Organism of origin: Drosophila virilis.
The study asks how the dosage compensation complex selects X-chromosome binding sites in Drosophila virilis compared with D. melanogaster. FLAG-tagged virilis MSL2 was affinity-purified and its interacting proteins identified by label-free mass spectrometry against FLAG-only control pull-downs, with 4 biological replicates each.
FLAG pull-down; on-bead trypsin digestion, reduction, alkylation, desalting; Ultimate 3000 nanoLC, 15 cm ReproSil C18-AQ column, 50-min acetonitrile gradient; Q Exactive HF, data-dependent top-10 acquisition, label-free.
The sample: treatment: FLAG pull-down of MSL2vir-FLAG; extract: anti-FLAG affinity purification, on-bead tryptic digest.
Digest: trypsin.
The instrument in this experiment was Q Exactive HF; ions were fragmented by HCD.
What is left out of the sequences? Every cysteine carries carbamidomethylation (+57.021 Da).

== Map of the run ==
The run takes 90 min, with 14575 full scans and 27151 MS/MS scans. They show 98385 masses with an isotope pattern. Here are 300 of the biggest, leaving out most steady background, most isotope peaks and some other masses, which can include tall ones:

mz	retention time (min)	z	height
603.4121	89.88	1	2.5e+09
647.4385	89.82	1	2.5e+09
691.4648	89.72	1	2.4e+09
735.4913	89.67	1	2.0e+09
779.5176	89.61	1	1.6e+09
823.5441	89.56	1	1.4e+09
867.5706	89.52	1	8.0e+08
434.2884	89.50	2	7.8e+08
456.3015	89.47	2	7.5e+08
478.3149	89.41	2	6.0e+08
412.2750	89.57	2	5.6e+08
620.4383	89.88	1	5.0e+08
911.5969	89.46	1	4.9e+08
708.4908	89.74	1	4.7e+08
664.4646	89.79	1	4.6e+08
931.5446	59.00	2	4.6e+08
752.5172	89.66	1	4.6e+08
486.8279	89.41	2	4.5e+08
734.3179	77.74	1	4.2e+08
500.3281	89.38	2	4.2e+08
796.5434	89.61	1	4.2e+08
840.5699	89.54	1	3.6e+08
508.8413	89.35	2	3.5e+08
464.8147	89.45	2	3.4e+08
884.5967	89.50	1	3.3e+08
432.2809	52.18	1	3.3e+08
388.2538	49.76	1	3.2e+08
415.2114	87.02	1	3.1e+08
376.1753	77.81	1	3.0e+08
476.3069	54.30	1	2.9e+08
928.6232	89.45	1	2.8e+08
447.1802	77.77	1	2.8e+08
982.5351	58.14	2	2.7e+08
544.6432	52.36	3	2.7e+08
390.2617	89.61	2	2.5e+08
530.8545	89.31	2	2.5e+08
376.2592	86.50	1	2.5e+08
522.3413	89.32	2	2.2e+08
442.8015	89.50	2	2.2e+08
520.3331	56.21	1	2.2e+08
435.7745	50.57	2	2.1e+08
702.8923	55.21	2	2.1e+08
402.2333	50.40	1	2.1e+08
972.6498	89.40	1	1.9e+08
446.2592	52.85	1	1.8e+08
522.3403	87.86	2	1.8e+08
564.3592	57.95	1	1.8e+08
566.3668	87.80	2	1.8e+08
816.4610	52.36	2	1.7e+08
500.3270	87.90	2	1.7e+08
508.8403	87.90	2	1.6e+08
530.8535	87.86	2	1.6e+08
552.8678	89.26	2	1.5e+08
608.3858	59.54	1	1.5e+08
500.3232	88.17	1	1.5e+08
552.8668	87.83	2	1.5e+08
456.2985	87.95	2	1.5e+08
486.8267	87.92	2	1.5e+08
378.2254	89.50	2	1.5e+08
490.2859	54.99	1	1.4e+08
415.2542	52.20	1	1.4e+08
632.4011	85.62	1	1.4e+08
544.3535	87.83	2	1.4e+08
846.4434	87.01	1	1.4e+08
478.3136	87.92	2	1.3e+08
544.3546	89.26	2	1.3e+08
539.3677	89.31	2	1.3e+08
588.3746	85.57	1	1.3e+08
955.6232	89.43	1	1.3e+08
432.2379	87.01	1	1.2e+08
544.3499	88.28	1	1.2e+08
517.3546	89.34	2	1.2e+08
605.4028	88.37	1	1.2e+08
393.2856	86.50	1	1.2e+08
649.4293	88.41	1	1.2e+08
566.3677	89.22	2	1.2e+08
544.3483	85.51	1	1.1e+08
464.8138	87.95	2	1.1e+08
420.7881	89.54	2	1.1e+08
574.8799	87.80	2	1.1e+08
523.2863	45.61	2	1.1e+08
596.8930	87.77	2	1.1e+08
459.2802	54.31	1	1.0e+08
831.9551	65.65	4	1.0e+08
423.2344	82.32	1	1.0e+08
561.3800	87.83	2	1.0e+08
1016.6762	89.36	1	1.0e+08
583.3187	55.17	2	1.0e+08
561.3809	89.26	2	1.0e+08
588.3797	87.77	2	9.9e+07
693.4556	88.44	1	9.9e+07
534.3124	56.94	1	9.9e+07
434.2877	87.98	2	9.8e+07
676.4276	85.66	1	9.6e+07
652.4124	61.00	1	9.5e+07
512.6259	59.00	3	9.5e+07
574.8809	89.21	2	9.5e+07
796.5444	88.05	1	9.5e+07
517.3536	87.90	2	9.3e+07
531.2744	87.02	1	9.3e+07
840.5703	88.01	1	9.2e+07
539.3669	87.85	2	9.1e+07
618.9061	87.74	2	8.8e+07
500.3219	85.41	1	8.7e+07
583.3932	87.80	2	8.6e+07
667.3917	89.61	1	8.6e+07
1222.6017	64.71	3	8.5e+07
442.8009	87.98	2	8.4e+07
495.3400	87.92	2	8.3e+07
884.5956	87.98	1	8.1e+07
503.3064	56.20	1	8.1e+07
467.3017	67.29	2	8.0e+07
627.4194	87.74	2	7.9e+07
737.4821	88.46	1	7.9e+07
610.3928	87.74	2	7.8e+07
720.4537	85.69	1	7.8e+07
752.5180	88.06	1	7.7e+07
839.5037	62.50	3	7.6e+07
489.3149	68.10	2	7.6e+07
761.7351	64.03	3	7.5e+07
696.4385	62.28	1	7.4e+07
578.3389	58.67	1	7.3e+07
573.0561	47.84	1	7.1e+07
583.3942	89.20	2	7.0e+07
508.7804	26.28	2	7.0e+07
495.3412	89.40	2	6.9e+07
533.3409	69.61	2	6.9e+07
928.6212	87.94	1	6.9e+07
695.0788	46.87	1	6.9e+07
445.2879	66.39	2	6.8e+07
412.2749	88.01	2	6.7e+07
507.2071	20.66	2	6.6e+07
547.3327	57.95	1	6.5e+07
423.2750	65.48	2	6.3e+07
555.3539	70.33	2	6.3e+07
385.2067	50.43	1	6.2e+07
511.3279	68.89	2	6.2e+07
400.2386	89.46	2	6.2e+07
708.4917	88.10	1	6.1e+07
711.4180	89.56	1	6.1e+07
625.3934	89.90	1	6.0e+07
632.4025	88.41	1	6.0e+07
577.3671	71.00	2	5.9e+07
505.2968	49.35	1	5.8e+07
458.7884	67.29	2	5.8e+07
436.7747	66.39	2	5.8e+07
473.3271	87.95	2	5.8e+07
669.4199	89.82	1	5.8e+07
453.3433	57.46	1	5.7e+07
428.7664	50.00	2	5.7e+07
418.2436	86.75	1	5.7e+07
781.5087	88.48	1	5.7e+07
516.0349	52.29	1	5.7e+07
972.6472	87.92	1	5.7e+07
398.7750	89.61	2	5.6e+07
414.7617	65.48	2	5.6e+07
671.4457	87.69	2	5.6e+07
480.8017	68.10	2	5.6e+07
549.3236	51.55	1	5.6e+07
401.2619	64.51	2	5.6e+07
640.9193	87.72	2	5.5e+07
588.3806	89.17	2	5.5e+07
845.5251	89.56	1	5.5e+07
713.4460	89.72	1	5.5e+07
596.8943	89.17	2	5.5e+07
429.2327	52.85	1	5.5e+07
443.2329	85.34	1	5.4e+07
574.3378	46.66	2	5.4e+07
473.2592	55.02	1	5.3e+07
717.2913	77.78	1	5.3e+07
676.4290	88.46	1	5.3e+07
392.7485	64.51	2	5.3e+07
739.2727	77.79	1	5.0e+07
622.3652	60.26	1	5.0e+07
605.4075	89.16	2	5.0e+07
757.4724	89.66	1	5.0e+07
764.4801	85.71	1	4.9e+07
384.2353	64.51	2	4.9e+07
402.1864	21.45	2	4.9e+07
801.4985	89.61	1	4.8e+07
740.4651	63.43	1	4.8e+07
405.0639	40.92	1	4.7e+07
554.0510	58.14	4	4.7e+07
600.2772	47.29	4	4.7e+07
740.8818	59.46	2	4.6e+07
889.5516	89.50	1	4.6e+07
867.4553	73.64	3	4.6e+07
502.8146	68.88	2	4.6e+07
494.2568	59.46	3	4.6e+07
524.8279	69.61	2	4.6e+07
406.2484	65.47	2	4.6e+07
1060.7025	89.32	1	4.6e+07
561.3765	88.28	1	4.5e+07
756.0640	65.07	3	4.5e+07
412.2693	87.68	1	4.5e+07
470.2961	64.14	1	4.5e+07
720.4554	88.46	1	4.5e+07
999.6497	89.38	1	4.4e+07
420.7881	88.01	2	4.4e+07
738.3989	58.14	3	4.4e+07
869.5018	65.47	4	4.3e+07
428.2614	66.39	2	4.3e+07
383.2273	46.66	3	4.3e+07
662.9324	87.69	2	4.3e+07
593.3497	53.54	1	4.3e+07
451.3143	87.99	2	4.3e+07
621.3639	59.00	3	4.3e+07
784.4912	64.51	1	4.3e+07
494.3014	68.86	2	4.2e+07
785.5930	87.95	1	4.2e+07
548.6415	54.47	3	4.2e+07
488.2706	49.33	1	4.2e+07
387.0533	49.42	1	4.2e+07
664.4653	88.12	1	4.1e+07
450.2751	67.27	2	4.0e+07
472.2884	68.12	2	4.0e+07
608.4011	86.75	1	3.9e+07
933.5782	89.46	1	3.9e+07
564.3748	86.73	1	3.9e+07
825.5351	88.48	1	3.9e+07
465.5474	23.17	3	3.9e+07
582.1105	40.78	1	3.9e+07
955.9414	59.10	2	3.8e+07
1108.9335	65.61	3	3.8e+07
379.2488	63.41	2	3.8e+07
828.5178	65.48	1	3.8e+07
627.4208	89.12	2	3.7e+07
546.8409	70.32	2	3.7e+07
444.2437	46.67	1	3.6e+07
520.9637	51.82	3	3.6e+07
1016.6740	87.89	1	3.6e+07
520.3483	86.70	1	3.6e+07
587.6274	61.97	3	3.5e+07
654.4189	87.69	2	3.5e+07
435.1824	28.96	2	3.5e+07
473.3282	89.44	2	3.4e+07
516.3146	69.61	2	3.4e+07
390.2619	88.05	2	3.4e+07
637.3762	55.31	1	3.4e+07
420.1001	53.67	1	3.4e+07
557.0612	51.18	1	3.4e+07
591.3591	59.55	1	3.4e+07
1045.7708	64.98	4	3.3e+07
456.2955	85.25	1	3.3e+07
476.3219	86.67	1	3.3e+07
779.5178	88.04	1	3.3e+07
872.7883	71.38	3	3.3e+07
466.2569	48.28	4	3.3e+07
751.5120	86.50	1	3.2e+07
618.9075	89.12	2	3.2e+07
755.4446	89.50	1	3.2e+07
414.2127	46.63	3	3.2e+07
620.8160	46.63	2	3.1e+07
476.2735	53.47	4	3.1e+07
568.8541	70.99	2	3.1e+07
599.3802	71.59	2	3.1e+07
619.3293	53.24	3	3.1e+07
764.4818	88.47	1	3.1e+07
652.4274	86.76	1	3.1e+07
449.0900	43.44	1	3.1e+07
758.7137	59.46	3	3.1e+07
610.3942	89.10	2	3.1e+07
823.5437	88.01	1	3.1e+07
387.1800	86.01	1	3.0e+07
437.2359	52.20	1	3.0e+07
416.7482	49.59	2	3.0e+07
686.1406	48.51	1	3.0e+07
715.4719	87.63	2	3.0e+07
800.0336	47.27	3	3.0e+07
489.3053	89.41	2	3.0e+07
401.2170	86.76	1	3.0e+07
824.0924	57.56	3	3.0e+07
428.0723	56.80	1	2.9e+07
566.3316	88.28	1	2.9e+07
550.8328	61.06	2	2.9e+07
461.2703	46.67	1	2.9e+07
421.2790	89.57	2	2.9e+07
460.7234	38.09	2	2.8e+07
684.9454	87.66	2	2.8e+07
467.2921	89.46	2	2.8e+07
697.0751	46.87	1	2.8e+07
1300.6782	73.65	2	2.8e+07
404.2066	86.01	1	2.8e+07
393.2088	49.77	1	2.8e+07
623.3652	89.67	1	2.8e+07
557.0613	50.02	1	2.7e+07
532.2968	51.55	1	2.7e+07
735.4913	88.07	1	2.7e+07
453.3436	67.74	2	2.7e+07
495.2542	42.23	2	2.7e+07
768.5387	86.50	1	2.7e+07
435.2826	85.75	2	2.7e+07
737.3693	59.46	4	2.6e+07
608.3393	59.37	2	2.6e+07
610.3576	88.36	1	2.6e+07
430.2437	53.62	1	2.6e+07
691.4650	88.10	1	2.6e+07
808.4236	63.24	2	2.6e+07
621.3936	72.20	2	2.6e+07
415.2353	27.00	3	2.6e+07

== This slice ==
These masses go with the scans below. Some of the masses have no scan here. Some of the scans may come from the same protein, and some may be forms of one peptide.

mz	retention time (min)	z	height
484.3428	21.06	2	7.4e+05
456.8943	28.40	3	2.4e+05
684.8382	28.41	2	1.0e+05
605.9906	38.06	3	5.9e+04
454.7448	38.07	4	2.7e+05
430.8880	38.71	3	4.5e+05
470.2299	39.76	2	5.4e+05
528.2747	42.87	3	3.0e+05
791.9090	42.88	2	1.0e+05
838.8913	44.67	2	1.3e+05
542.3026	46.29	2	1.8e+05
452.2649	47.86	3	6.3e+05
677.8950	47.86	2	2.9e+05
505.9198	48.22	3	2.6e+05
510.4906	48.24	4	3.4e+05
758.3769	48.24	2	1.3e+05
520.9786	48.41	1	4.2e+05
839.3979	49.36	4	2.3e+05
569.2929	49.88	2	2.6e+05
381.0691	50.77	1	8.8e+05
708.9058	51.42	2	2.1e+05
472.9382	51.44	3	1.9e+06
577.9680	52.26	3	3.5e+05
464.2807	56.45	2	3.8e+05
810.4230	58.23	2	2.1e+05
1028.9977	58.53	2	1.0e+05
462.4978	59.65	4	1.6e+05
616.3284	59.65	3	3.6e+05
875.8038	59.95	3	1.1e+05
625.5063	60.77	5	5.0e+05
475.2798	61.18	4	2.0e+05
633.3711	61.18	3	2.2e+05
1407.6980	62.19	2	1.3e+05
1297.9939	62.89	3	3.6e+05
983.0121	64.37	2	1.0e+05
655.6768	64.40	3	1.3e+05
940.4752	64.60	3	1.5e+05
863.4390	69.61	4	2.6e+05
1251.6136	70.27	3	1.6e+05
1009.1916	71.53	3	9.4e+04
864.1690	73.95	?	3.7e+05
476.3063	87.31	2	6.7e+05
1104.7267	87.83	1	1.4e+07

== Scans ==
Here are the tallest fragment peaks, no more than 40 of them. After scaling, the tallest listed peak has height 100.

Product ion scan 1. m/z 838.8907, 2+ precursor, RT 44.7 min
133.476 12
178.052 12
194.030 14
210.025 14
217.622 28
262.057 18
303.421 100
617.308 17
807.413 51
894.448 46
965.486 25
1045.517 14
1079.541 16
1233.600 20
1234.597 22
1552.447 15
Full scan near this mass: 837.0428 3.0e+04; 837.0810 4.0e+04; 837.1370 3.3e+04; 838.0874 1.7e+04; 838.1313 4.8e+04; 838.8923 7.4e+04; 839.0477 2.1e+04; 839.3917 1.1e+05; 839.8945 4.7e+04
Interpreted peaks: y12++ 617.308, y7 807.413, y8 894.448, y9 965.486, y10 1079.541, y12 1233.600, y12 isotope 1234.597
First choice: NTGGGGPGNASGGYINQR
P(correct): 90%

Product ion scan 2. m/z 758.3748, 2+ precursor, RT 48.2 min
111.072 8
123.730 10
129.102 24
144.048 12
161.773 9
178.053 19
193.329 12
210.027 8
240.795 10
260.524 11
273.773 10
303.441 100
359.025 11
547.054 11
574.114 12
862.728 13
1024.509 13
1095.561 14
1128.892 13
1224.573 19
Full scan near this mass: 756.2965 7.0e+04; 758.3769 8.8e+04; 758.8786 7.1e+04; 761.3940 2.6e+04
Interpreted peaks: y9 1024.509, y10 1095.561, y11 1224.573
First choice: KYEAGEATQYISR
P(correct): 90%

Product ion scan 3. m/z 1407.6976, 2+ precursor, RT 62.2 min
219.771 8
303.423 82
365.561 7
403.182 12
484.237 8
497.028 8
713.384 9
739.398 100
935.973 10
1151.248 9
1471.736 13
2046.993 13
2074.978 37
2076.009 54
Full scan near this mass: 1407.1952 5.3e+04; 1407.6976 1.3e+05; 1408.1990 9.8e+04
Interpreted peaks: b4 403.182, b5-H2O 484.237, y7 739.398, a20 2046.993, b20 2074.978
First choice: TTEAVVSAEGAVIDRPEGYEPPVQEAV at M+1
P(correct): 60%

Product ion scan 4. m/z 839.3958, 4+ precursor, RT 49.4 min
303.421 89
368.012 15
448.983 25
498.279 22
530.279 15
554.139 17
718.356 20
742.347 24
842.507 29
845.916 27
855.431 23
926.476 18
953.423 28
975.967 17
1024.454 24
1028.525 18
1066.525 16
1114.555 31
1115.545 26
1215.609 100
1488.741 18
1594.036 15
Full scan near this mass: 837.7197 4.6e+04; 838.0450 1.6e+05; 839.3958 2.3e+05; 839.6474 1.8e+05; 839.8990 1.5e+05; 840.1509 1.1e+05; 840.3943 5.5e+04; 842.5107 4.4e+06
Interpreted peaks: y4 498.279, y6 742.347, y16++ 845.916, y7 855.431, y8 926.476, y10 1114.555, y11 1215.609, y14 1488.741
First choice: SKGSTNANSAAGSGAGSTSATTSSVTSTALDEHVSR
P(correct): 60%

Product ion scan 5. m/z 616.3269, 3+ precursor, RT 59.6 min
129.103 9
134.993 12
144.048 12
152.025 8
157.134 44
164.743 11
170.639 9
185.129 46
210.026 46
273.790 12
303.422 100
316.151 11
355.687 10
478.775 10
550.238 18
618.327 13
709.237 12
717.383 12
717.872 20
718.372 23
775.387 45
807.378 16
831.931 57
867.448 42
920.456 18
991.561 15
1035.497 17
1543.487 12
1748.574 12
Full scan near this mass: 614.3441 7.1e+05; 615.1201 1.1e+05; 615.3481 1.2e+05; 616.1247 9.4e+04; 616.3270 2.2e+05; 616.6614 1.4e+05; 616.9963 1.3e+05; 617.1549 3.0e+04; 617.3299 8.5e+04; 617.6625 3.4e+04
Interpreted peaks: a2 157.134, b2 185.129, internal LDS 316.151, y4 550.238, y12++ 717.872, y12++ isotope 718.372, y13++ 775.387, y6 807.378, y14++ 831.931, y15++ 867.448, y7 920.456, y8 1035.497
First choice: LALDSIAKDIEKSCQR
P(correct): 99%

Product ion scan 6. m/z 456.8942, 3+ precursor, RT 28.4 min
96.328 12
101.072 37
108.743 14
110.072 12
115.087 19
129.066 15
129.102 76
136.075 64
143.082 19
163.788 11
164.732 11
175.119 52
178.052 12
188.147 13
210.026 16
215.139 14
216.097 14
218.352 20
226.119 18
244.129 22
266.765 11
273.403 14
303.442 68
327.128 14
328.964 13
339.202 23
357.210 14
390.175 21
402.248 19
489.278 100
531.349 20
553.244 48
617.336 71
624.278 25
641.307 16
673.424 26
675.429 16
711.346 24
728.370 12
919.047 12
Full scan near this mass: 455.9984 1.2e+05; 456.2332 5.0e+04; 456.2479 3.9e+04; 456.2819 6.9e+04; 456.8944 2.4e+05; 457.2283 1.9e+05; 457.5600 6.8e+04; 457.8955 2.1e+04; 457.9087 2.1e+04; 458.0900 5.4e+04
Interpreted peaks: immonium Q 101.072, immonium Y 136.075, y1 175.119, y3 402.248, y4 489.278, b4 553.244, y5 617.336, b5 624.278, y6-NH3 728.370
First choice: KTCYAQQSQVR
P(correct): 99%

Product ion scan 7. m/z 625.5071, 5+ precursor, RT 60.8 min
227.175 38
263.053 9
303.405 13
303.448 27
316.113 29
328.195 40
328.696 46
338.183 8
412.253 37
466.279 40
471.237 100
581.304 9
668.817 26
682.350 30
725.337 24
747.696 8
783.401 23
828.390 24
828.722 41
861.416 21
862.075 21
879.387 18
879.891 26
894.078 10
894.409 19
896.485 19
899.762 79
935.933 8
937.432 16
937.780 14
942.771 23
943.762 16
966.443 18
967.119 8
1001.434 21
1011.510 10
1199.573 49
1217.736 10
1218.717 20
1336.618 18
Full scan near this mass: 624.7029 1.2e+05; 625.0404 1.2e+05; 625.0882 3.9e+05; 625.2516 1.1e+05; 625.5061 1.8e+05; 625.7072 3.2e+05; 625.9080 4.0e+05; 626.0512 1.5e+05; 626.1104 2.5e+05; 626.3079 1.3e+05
Interpreted peaks: b2 227.175, internal AED 316.113, y2 338.183, y3 466.279, y4 581.304, y11++ 668.817, y5 682.350, y6 783.401, y20+++ 828.390, y20+++ isotope 828.722, y21+++ 861.416, y14++ 879.387, y14++ isotope 879.891, y7 896.485, y22+++ 899.762, y15++ 935.933, y23+++ 942.771, y24+++ 966.443, y8 1011.510, y10 1199.573, y11 1336.618
First choice: LIAEDVQDRNVLCNFHGMDLTTDKYR
P(correct): 99%

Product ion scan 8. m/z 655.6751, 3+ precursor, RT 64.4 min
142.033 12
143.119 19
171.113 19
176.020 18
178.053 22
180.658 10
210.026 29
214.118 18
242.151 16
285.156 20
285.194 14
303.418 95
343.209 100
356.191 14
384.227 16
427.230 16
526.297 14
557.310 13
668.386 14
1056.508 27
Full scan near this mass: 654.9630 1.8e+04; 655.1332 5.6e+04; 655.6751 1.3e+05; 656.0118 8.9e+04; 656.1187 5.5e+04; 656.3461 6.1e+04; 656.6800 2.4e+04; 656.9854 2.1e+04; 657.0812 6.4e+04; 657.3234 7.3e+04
Interpreted peaks: a2 143.119, b2 171.113, internal AAA 214.118, b3 242.151, internal NAV 285.156, y3 343.209, internal ANAV 356.191, b5 384.227, b7 526.297, y5 557.310, y11 1056.508
First choice: AVAAAAAAAAAVDGAANAVDPAR
P(correct): 90%

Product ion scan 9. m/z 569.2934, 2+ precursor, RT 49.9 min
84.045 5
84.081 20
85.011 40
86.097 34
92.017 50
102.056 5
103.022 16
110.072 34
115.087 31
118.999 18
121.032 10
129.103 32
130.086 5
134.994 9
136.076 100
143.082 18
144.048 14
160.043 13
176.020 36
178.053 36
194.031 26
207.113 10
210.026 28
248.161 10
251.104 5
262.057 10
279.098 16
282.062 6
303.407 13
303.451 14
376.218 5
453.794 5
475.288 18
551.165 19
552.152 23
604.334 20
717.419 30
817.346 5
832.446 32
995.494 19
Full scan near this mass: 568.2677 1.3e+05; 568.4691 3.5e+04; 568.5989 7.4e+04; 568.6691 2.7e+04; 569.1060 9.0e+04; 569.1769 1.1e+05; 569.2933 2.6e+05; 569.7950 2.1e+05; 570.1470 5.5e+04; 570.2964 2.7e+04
Interpreted peaks: immonium E-H2O 84.045, immonium K-NH3 84.081, immonium L/I 86.097, immonium E 102.056, a2 115.087, y1-H2O 129.103, y1-NH3 130.086, immonium Y 136.076, b2 143.082, y2 248.161, y3 376.218, y4 475.288, y5 604.334, y6 717.419, y7 832.446, y8 995.494
First choice: AAYDLEVQTK
P(correct): 99%

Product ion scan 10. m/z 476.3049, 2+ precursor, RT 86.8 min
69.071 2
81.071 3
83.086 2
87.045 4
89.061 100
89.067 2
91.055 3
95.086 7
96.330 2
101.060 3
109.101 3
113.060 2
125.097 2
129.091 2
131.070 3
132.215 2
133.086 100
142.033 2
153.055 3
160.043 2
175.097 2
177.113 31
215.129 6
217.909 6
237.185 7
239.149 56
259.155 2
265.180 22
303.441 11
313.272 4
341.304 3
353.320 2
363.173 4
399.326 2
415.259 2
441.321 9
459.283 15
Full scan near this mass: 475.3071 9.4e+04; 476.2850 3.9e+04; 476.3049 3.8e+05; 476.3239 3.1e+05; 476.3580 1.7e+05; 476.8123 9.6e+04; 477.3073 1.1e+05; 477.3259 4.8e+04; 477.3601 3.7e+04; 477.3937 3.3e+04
Interpreted peaks: none made
First choice: no confident match

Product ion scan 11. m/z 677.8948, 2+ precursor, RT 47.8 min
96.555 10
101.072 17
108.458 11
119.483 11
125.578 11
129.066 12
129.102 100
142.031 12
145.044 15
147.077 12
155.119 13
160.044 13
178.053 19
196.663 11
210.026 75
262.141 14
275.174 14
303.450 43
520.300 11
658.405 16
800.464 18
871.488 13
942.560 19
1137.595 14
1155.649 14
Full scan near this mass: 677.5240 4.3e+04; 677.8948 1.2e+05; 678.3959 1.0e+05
Interpreted peaks: immonium Q 101.072, y1-H2O 129.102, y3 275.174, y9 800.464, y10 871.488, y14 1155.649
First choice: KAAAAAAAAAAQLGAK
P(correct): 90%

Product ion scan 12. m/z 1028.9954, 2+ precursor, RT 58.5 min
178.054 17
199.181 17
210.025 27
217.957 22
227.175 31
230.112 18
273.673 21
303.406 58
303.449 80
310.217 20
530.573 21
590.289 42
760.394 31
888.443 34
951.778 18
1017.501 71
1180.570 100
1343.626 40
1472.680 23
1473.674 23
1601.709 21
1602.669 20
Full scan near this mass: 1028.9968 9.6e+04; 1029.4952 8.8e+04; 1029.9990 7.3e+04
Interpreted peaks: a2 199.181, b2 227.175, internal TQ 230.112, b3-H2O 310.217, y5 590.289, y7 760.394, y8 888.443, y9 1017.501, y10 1180.570, y11 1343.626, y12 1472.680, y12 isotope 1473.674, y13 1601.709
First choice: LLTQEEYYEQAVNETAR
P(correct): 99%

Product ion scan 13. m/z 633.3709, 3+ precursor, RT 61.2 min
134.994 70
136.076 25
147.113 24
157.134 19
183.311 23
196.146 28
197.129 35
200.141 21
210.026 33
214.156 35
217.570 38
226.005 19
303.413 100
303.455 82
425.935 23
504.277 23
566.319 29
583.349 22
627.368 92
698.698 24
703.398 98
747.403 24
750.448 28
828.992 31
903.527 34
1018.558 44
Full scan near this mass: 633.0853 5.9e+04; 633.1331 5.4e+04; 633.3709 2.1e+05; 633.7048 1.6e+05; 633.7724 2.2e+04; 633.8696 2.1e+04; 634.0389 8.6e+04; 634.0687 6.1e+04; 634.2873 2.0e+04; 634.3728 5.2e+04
Interpreted peaks: y1 147.113, internal AK 200.141, a2 214.156, y10++ 566.319, b5 583.349, parent-H2O+++ 627.368, y6 703.398, b7-NH3 750.448, y15++ 828.992, y8 903.527, y9 1018.558
First choice: QLVNKLALDSIAKDIEK
P(correct): 90%

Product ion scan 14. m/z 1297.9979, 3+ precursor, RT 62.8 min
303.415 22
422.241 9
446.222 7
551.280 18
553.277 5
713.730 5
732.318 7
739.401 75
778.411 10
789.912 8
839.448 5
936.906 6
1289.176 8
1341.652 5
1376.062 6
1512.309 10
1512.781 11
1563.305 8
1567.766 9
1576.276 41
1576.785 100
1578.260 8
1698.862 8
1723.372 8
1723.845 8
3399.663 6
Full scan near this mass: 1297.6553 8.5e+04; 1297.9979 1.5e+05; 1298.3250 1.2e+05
Interpreted peaks: internal PPVQ 422.241, y4 446.222, internal PPVQE 551.280, y7 739.401, b7 778.411, b16++ 789.912, b17++ 839.448, y14-H2O 1567.766, b31++ 1576.276, b31++ isotope 1576.785, y15 1698.862
First choice: LLELHGDGGGKTTEAVVSAEGAVIDRPEGYEPPVQEAV at M+2
P(correct): 60%

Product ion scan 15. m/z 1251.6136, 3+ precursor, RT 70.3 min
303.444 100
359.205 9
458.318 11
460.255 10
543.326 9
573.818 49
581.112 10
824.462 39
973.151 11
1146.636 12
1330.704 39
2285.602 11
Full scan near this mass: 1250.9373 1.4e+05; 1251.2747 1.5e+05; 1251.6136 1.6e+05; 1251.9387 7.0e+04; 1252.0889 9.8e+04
Interpreted peaks: y3 359.205, y4 460.255, y11++ 573.818, y8 824.462, y11 1146.636, y13 1330.704
First choice: SVLEMEDEAIDRSLMEVDLDEPSPPQPPAVTPSR at M+3
P(correct): 60%

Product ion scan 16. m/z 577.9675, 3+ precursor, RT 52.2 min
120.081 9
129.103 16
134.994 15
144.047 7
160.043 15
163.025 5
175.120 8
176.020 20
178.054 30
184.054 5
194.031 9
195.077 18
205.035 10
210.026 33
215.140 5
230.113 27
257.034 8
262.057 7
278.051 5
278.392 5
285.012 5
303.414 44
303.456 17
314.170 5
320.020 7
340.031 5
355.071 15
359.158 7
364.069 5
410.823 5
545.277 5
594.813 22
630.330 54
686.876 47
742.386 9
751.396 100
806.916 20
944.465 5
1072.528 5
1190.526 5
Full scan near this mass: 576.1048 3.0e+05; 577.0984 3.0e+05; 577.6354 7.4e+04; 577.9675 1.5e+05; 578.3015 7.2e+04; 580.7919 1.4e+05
Interpreted peaks: y1 175.120, b2 230.113, internal EIA 314.170, b3 359.158, y8++ 545.277, y9++ 594.813, y10++ 630.330, y11++ 686.876, y12-H2O++ 742.386, y12++ 751.396, y13-NH3++ 806.916, y7-NH3 944.465, y8-NH3 1072.528
First choice: TQEIAVQEQEIMRR at M+1
P(correct): 90%

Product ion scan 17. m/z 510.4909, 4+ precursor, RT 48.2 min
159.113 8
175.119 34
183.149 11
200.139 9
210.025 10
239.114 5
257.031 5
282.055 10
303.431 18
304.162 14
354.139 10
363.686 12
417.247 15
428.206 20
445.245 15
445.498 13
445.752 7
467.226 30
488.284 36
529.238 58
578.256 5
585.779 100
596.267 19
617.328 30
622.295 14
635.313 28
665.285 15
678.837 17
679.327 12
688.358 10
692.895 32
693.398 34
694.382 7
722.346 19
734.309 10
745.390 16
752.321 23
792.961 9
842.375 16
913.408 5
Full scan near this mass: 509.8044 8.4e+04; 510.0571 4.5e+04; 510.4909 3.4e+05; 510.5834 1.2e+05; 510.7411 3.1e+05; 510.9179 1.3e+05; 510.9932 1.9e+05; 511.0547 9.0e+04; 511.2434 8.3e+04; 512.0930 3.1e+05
Interpreted peaks: y1 175.119, b2 239.114, y2 304.162, b3 354.139, y5++ 363.686, y6++ 428.206, b4 467.226, y8++ 529.238, b5-H2O 578.256, y9++ 585.779, b5 596.267, y10++ 635.313, b6-H2O 665.285, y11++ 678.837, y12++ 722.346, b7-H2O 752.321
First choice: HTDLESSVLSDEERHER
P(correct): 99%
Probably co-isolated: VGGHAAEYGAEALER (3+), giving y3 417.247, y4 488.284, y5 617.328, b7 622.295, b9 842.375

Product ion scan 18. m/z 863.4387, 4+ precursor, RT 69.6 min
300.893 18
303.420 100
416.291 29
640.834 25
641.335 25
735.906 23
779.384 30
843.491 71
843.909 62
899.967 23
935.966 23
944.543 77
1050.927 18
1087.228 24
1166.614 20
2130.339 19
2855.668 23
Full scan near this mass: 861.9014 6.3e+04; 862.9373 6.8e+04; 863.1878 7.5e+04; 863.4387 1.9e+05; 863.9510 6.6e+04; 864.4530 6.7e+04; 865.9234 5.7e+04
Interpreted peaks: y4 416.291, b12++ 641.335, b14++ 779.384, y9 843.491, b15++ 843.909, b17++ 935.966, y10 944.543, b11 1166.614
First choice: DGKRPVLADDVN[+0.9840]FEELAAQTDGYTGADLAGLVK at M+1
P(correct): 75%
Competing matches: DGKRPVLADDVNFEELAAQTDGYTGADLAGLVK at M+2, 15%
The extra dalton could be deamidation or an isotope peak.

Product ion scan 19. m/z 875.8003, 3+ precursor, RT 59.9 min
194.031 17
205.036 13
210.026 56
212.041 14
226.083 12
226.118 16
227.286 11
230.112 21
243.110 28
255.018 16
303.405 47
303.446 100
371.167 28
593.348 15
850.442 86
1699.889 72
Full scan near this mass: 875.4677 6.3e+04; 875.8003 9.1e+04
Interpreted peaks: b2-NH3 226.083, internal PQ 226.118, internal TQ 230.112, b2 243.110, b3 371.167, y16++ 850.442, y16 1699.889
First choice: NQQVTQLLPQGETDAATAEQLKLK at M+1
P(correct): 55%

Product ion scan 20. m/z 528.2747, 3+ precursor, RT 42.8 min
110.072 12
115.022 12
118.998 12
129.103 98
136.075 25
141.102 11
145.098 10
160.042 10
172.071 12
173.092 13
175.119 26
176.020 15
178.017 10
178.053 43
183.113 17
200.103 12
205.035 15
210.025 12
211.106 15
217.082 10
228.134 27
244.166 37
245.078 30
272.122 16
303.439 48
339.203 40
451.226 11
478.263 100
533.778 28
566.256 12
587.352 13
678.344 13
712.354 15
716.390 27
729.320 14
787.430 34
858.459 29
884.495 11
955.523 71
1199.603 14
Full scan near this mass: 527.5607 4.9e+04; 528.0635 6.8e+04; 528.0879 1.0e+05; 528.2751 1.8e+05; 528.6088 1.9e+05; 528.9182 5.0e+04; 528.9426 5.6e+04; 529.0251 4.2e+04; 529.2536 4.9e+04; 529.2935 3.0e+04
Interpreted peaks: y1-H2O 129.103, internal NG 172.071, b2-NH3 211.106, internal ES 217.082, b2 228.134, y2 244.166, internal DE 245.078, internal GVD 272.122, y9++ 478.263, y10-H2O++ 533.778, y5 587.352, y13++ 678.344, y6 716.390, y7 787.430, y8 858.459, y9 955.523, y11 1199.603
First choice: LNGVDEPAAESKQPK
P(correct): 99%

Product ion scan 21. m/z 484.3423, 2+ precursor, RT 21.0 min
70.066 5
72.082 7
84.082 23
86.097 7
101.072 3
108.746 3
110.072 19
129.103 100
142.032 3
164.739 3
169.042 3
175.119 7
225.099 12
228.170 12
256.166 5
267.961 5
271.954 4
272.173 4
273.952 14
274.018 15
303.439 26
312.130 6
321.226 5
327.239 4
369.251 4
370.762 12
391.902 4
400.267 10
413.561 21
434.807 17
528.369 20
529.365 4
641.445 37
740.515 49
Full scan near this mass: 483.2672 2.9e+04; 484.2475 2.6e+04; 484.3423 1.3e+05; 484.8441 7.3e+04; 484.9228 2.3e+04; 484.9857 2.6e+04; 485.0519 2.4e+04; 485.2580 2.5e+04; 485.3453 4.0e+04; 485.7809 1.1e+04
Interpreted peaks: immonium P 70.066, immonium V 72.082, immonium K-NH3 84.082, immonium L/I 86.097, y1 175.119, b2 228.170, y2 272.173, y5++ 321.226, b3 327.239, y6++ 370.762, y3 400.267, y7++ 434.807, y4 528.369, y5 641.445, y6 740.515
First choice: VKVLKKPR
P(correct): 99%

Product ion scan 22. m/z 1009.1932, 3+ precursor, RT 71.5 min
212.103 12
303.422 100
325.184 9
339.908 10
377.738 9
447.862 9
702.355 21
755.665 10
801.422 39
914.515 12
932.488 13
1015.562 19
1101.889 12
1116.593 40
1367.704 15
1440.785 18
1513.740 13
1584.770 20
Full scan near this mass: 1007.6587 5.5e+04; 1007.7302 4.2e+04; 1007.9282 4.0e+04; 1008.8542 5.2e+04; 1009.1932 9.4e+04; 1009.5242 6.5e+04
Interpreted peaks: none made
First choice: no peptide assigned

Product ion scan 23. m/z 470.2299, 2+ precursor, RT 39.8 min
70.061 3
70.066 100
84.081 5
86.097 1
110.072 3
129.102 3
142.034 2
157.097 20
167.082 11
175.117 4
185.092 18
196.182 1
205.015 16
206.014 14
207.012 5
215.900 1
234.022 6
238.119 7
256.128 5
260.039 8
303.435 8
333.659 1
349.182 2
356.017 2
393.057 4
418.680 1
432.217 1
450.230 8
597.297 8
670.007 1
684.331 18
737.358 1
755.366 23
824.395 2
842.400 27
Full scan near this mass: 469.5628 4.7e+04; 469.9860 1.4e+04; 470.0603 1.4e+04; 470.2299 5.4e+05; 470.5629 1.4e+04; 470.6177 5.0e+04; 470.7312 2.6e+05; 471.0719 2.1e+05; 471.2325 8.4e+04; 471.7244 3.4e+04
Interpreted peaks: immonium P 70.066, a2 157.097, b2-H2O 167.082, y1 175.117, b2 185.092, b3-H2O 238.119, b3 256.128, y6-H2O++ 333.659, y3 349.182, y4-H2O 432.217, y4 450.230, y5 597.297, y6 684.331, y7-H2O 737.358, y7 755.366, y8-H2O 824.395, y8 842.400
First choice: PSASFTSSR
P(correct): 99%

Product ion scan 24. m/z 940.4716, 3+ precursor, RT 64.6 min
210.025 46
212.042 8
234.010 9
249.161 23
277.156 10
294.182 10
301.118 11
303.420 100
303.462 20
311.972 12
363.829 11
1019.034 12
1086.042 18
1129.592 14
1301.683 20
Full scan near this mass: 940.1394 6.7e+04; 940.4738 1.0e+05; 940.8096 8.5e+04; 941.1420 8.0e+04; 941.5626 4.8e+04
Interpreted peaks: a2 249.161, b2 277.156, y2 294.182, y20++ 1086.042, y9 1129.592, y11 1301.683
First choice: IYDGQAAGVEITNNATATLEHNQIFK at M+1
P(correct): 55%

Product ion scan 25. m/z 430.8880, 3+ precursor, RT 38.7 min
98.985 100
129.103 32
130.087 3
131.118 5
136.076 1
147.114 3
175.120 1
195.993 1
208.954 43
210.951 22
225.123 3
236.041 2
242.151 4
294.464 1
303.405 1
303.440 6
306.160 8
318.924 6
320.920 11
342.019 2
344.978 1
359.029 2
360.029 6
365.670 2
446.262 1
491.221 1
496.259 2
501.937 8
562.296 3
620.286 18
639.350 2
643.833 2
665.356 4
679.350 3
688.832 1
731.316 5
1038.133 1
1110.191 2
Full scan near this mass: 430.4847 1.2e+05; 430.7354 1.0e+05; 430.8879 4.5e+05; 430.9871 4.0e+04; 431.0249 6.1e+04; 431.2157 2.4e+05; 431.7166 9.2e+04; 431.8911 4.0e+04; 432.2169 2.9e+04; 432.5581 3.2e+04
Interpreted peaks: none made
First choice: unidentified

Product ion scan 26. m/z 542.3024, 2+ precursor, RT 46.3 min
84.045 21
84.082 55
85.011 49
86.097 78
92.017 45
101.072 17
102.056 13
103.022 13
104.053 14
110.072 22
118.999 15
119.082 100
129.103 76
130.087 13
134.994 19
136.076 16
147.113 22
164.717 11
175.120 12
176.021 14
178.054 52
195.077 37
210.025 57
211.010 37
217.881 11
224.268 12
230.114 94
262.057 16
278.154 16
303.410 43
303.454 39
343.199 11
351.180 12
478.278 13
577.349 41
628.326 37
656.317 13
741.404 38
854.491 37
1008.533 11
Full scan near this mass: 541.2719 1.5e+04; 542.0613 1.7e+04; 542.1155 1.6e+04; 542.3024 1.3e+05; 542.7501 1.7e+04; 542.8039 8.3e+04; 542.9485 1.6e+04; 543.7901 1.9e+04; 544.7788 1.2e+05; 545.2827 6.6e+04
Interpreted peaks: immonium Q-NH3 84.045, immonium K-NH3 84.082, immonium L/I 86.097, immonium Q 101.072, immonium M 104.053, immonium H 110.072, y1-H2O 129.103, y1-NH3 130.087, y1 147.113, b2 230.114, y2 278.154, b3 343.199, internal NHV 351.180, internal LINH 478.278, y5 628.326, y6 741.404, y7 854.491
First choice: TQLINHVMK
P(correct): 99%

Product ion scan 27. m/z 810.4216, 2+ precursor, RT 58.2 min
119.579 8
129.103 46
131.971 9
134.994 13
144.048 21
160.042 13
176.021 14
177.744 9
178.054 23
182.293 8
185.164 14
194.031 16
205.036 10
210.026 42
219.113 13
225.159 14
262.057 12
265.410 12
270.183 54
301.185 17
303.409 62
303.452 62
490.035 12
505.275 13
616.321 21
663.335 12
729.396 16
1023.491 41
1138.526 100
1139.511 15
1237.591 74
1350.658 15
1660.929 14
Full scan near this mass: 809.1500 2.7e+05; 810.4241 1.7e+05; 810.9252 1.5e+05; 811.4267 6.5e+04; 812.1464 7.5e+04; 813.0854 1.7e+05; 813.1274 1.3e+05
Interpreted peaks: b3 270.183, y5 505.275, y9 1023.491, y10 1138.526, y11 1237.591, y12 1350.658
First choice: LGVIVDNQEFTATGR
P(correct): 90%

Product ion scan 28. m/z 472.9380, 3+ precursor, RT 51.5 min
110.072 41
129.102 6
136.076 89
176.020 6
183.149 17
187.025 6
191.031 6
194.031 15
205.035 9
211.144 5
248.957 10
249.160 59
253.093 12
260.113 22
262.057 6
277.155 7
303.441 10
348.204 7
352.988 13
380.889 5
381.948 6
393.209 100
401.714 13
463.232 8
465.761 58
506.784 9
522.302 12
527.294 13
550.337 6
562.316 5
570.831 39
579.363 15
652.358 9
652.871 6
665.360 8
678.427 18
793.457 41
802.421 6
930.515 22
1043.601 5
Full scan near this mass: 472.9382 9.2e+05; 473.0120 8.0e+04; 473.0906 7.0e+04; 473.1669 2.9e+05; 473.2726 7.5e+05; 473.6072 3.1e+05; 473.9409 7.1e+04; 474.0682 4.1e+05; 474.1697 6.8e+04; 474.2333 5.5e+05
Interpreted peaks: immonium H 110.072, y1-H2O 129.102, immonium Y 136.076, internal PL-CO 183.149, internal PL 211.144, a2 249.160, internal HD 253.093, b2 277.155, internal PLH 348.204, y9+++ 380.889, internal PLHD 463.232, y7++ 465.761, y8++ 522.302, y9-NH3++ 562.316, y9++ 570.831, y4 579.363, y10++ 652.358, y5 678.427, y6 793.457, y7 930.515, y8 1043.601
First choice: IYPLHDVYIRK
P(correct): 99%

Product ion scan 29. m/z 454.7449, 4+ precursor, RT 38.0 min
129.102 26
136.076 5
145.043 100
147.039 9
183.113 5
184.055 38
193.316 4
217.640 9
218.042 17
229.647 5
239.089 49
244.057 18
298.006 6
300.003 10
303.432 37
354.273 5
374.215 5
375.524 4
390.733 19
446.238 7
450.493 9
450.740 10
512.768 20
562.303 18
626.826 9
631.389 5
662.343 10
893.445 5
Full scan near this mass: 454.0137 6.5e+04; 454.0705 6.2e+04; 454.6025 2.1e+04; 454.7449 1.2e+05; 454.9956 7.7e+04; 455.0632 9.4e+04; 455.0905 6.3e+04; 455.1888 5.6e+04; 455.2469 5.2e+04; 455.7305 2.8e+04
Interpreted peaks: y3 374.215, y6++ 390.733, parent-NH3++++ 450.493, parent-NH3++++ isotope 450.740, y8++ 512.768, y9++ 562.303, y10++ 626.826, y11++ 662.343
First choice: QVHKAEVDEHRLQAR
P(correct): 90%

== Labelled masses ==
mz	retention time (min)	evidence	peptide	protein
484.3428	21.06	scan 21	VKVLKKPR	RpS3A
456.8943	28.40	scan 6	KTCYAQQSQVR	RpS3A
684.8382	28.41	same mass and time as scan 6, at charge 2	KTCYAQQSQVR	RpS3A
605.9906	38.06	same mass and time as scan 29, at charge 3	QVHKAEVDEHRLQAR	GJ14807
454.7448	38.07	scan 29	QVHKAEVDEHRLQAR	GJ14807
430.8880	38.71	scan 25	no label	-
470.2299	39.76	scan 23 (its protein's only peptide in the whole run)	PSASFTSSR	F-box only protein 11 (B4M170) (rests on one peptide)
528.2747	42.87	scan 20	LNGVDEPAAESKQPK	Uncharacterized protein, isoform A (B4MEJ1)
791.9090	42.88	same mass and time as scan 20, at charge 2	LNGVDEPAAESKQPK	Uncharacterized protein, isoform A (B4MEJ1)
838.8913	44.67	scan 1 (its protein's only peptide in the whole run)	NTGGGGPGNASGGYINQR	Caprin-1 dimerization domain-containing protein (B4LCT8) (rests on one peptide)
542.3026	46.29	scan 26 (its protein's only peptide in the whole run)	TQLINHVMK	Mitochondrial import inner membrane translocase subunit Tim23 (B4LQP8) (rests on one peptide)
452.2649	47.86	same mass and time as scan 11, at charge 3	KAAAAAAAAAAQLGAK	GJ14807
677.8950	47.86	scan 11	KAAAAAAAAAAQLGAK	GJ14807
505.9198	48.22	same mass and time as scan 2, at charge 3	KYEAGEATQYISR	GJ14807
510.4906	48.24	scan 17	HTDLESSVLSDEERHER	Replication factor C subunit 1 (B4M542)
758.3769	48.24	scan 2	KYEAGEATQYISR	GJ14807
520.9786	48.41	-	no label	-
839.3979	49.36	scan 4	SKGSTNANSAAGSGAGSTSATTSSVTSTALDEHVSR (uncertain)	GATA-type domain-containing protein (B4LY23), if the peptide is right
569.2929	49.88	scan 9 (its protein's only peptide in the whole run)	AAYDLEVQTK	Uncharacterized protein, isoform A (B4LM10) (rests on one peptide)
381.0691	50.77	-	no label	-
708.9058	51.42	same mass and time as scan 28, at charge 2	IYPLHDVYIRK	RpS3A
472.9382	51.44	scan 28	IYPLHDVYIRK	RpS3A
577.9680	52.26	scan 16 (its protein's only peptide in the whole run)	TQEIAVQEQEIMRR at M+1	Uncharacterized protein, isoform A (B4LM10) (rests on one peptide)
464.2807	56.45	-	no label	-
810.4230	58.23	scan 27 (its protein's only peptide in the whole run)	LGVIVDNQEFTATGR	DRBM domain-containing protein (B4M376) (rests on one peptide)
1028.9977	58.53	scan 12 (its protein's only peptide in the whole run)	LLTQEEYYEQAVNETAR	CG9723-PA (B4M1Y0) (rests on one peptide)
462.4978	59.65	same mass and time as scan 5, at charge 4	LALDSIAKDIEKSCQR	RpS3A
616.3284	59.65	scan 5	LALDSIAKDIEKSCQR	RpS3A
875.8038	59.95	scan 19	NQQVTQLLPQGETDAATAEQLKLK at M+1 (uncertain)	Uncharacterized protein, isoform A (B4MEJ1), if the peptide is right
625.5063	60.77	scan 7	LIAEDVQDRNVLCNFHGMDLTTDKYR	RpS3A
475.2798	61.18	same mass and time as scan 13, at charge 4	QLVNKLALDSIAKDIEK	RpS3A
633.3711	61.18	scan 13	QLVNKLALDSIAKDIEK	RpS3A
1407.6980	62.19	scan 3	TTEAVVSAEGAVIDRPEGYEPPVQEAV at M+1 (uncertain)	RpS3A, if the peptide is right
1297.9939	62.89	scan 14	LLELHGDGGGKTTEAVVSAEGAVIDRPEGYEPPVQEAV at M+2 (uncertain)	RpS3A, if the peptide is right
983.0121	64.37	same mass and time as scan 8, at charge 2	AVAAAAAAAAAVDGAANAVDPAR	GATA-type domain-containing protein (B4LY23)
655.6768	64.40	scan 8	AVAAAAAAAAAVDGAANAVDPAR	GATA-type domain-containing protein (B4LY23)
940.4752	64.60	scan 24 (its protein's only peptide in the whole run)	IYDGQAAGVEITNNATATLEHNQIFK at M+1 (uncertain)	F-box only protein 11 (B4M170), if the peptide is right (rests on one peptide)
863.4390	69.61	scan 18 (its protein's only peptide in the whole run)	DGKRPVLADDVN[+0.9840]FEELAAQTDGYTGADLAGLVK at M+1 (uncertain)	AAA+ ATPase domain-containing protein (B4LDW8) (rests on one peptide)
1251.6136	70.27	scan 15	SVLEMEDEAIDRSLMEVDLDEPSPPQPPAVTPSR at M+3 (uncertain)	Replication factor C subunit 1 (B4M542), if the peptide is right
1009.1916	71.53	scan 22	no label	-
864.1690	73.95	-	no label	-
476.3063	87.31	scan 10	no label	-
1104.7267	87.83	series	likely a PEG-type polymer or detergent, one of a series 44.026 Da apart in neutral mass	-

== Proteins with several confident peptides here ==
- Scans 2, 11 and 29: 3 peptides of Pescadillo homolog (GJ14807, B4LQD0). These scans cover residues 6-18, 553-567 and 618-633 of its 633 residues.
- Scans 5, 6, 7, 13, 21 and 28: 6 peptides of Small ribosomal subunit protein eS1 (RpS3A, B4MEW8). These scans cover residues 89-114, 155-165 and 186-225 of its 268 residues. Scans 3 and 14 may belong here too.
- Scans 9 and 16: 2 peptides of Uncharacterized protein, isoform A (Dvir\GJ21208, B4LM10). These scans cover residues 228-237 and 269-282 of its 430 residues.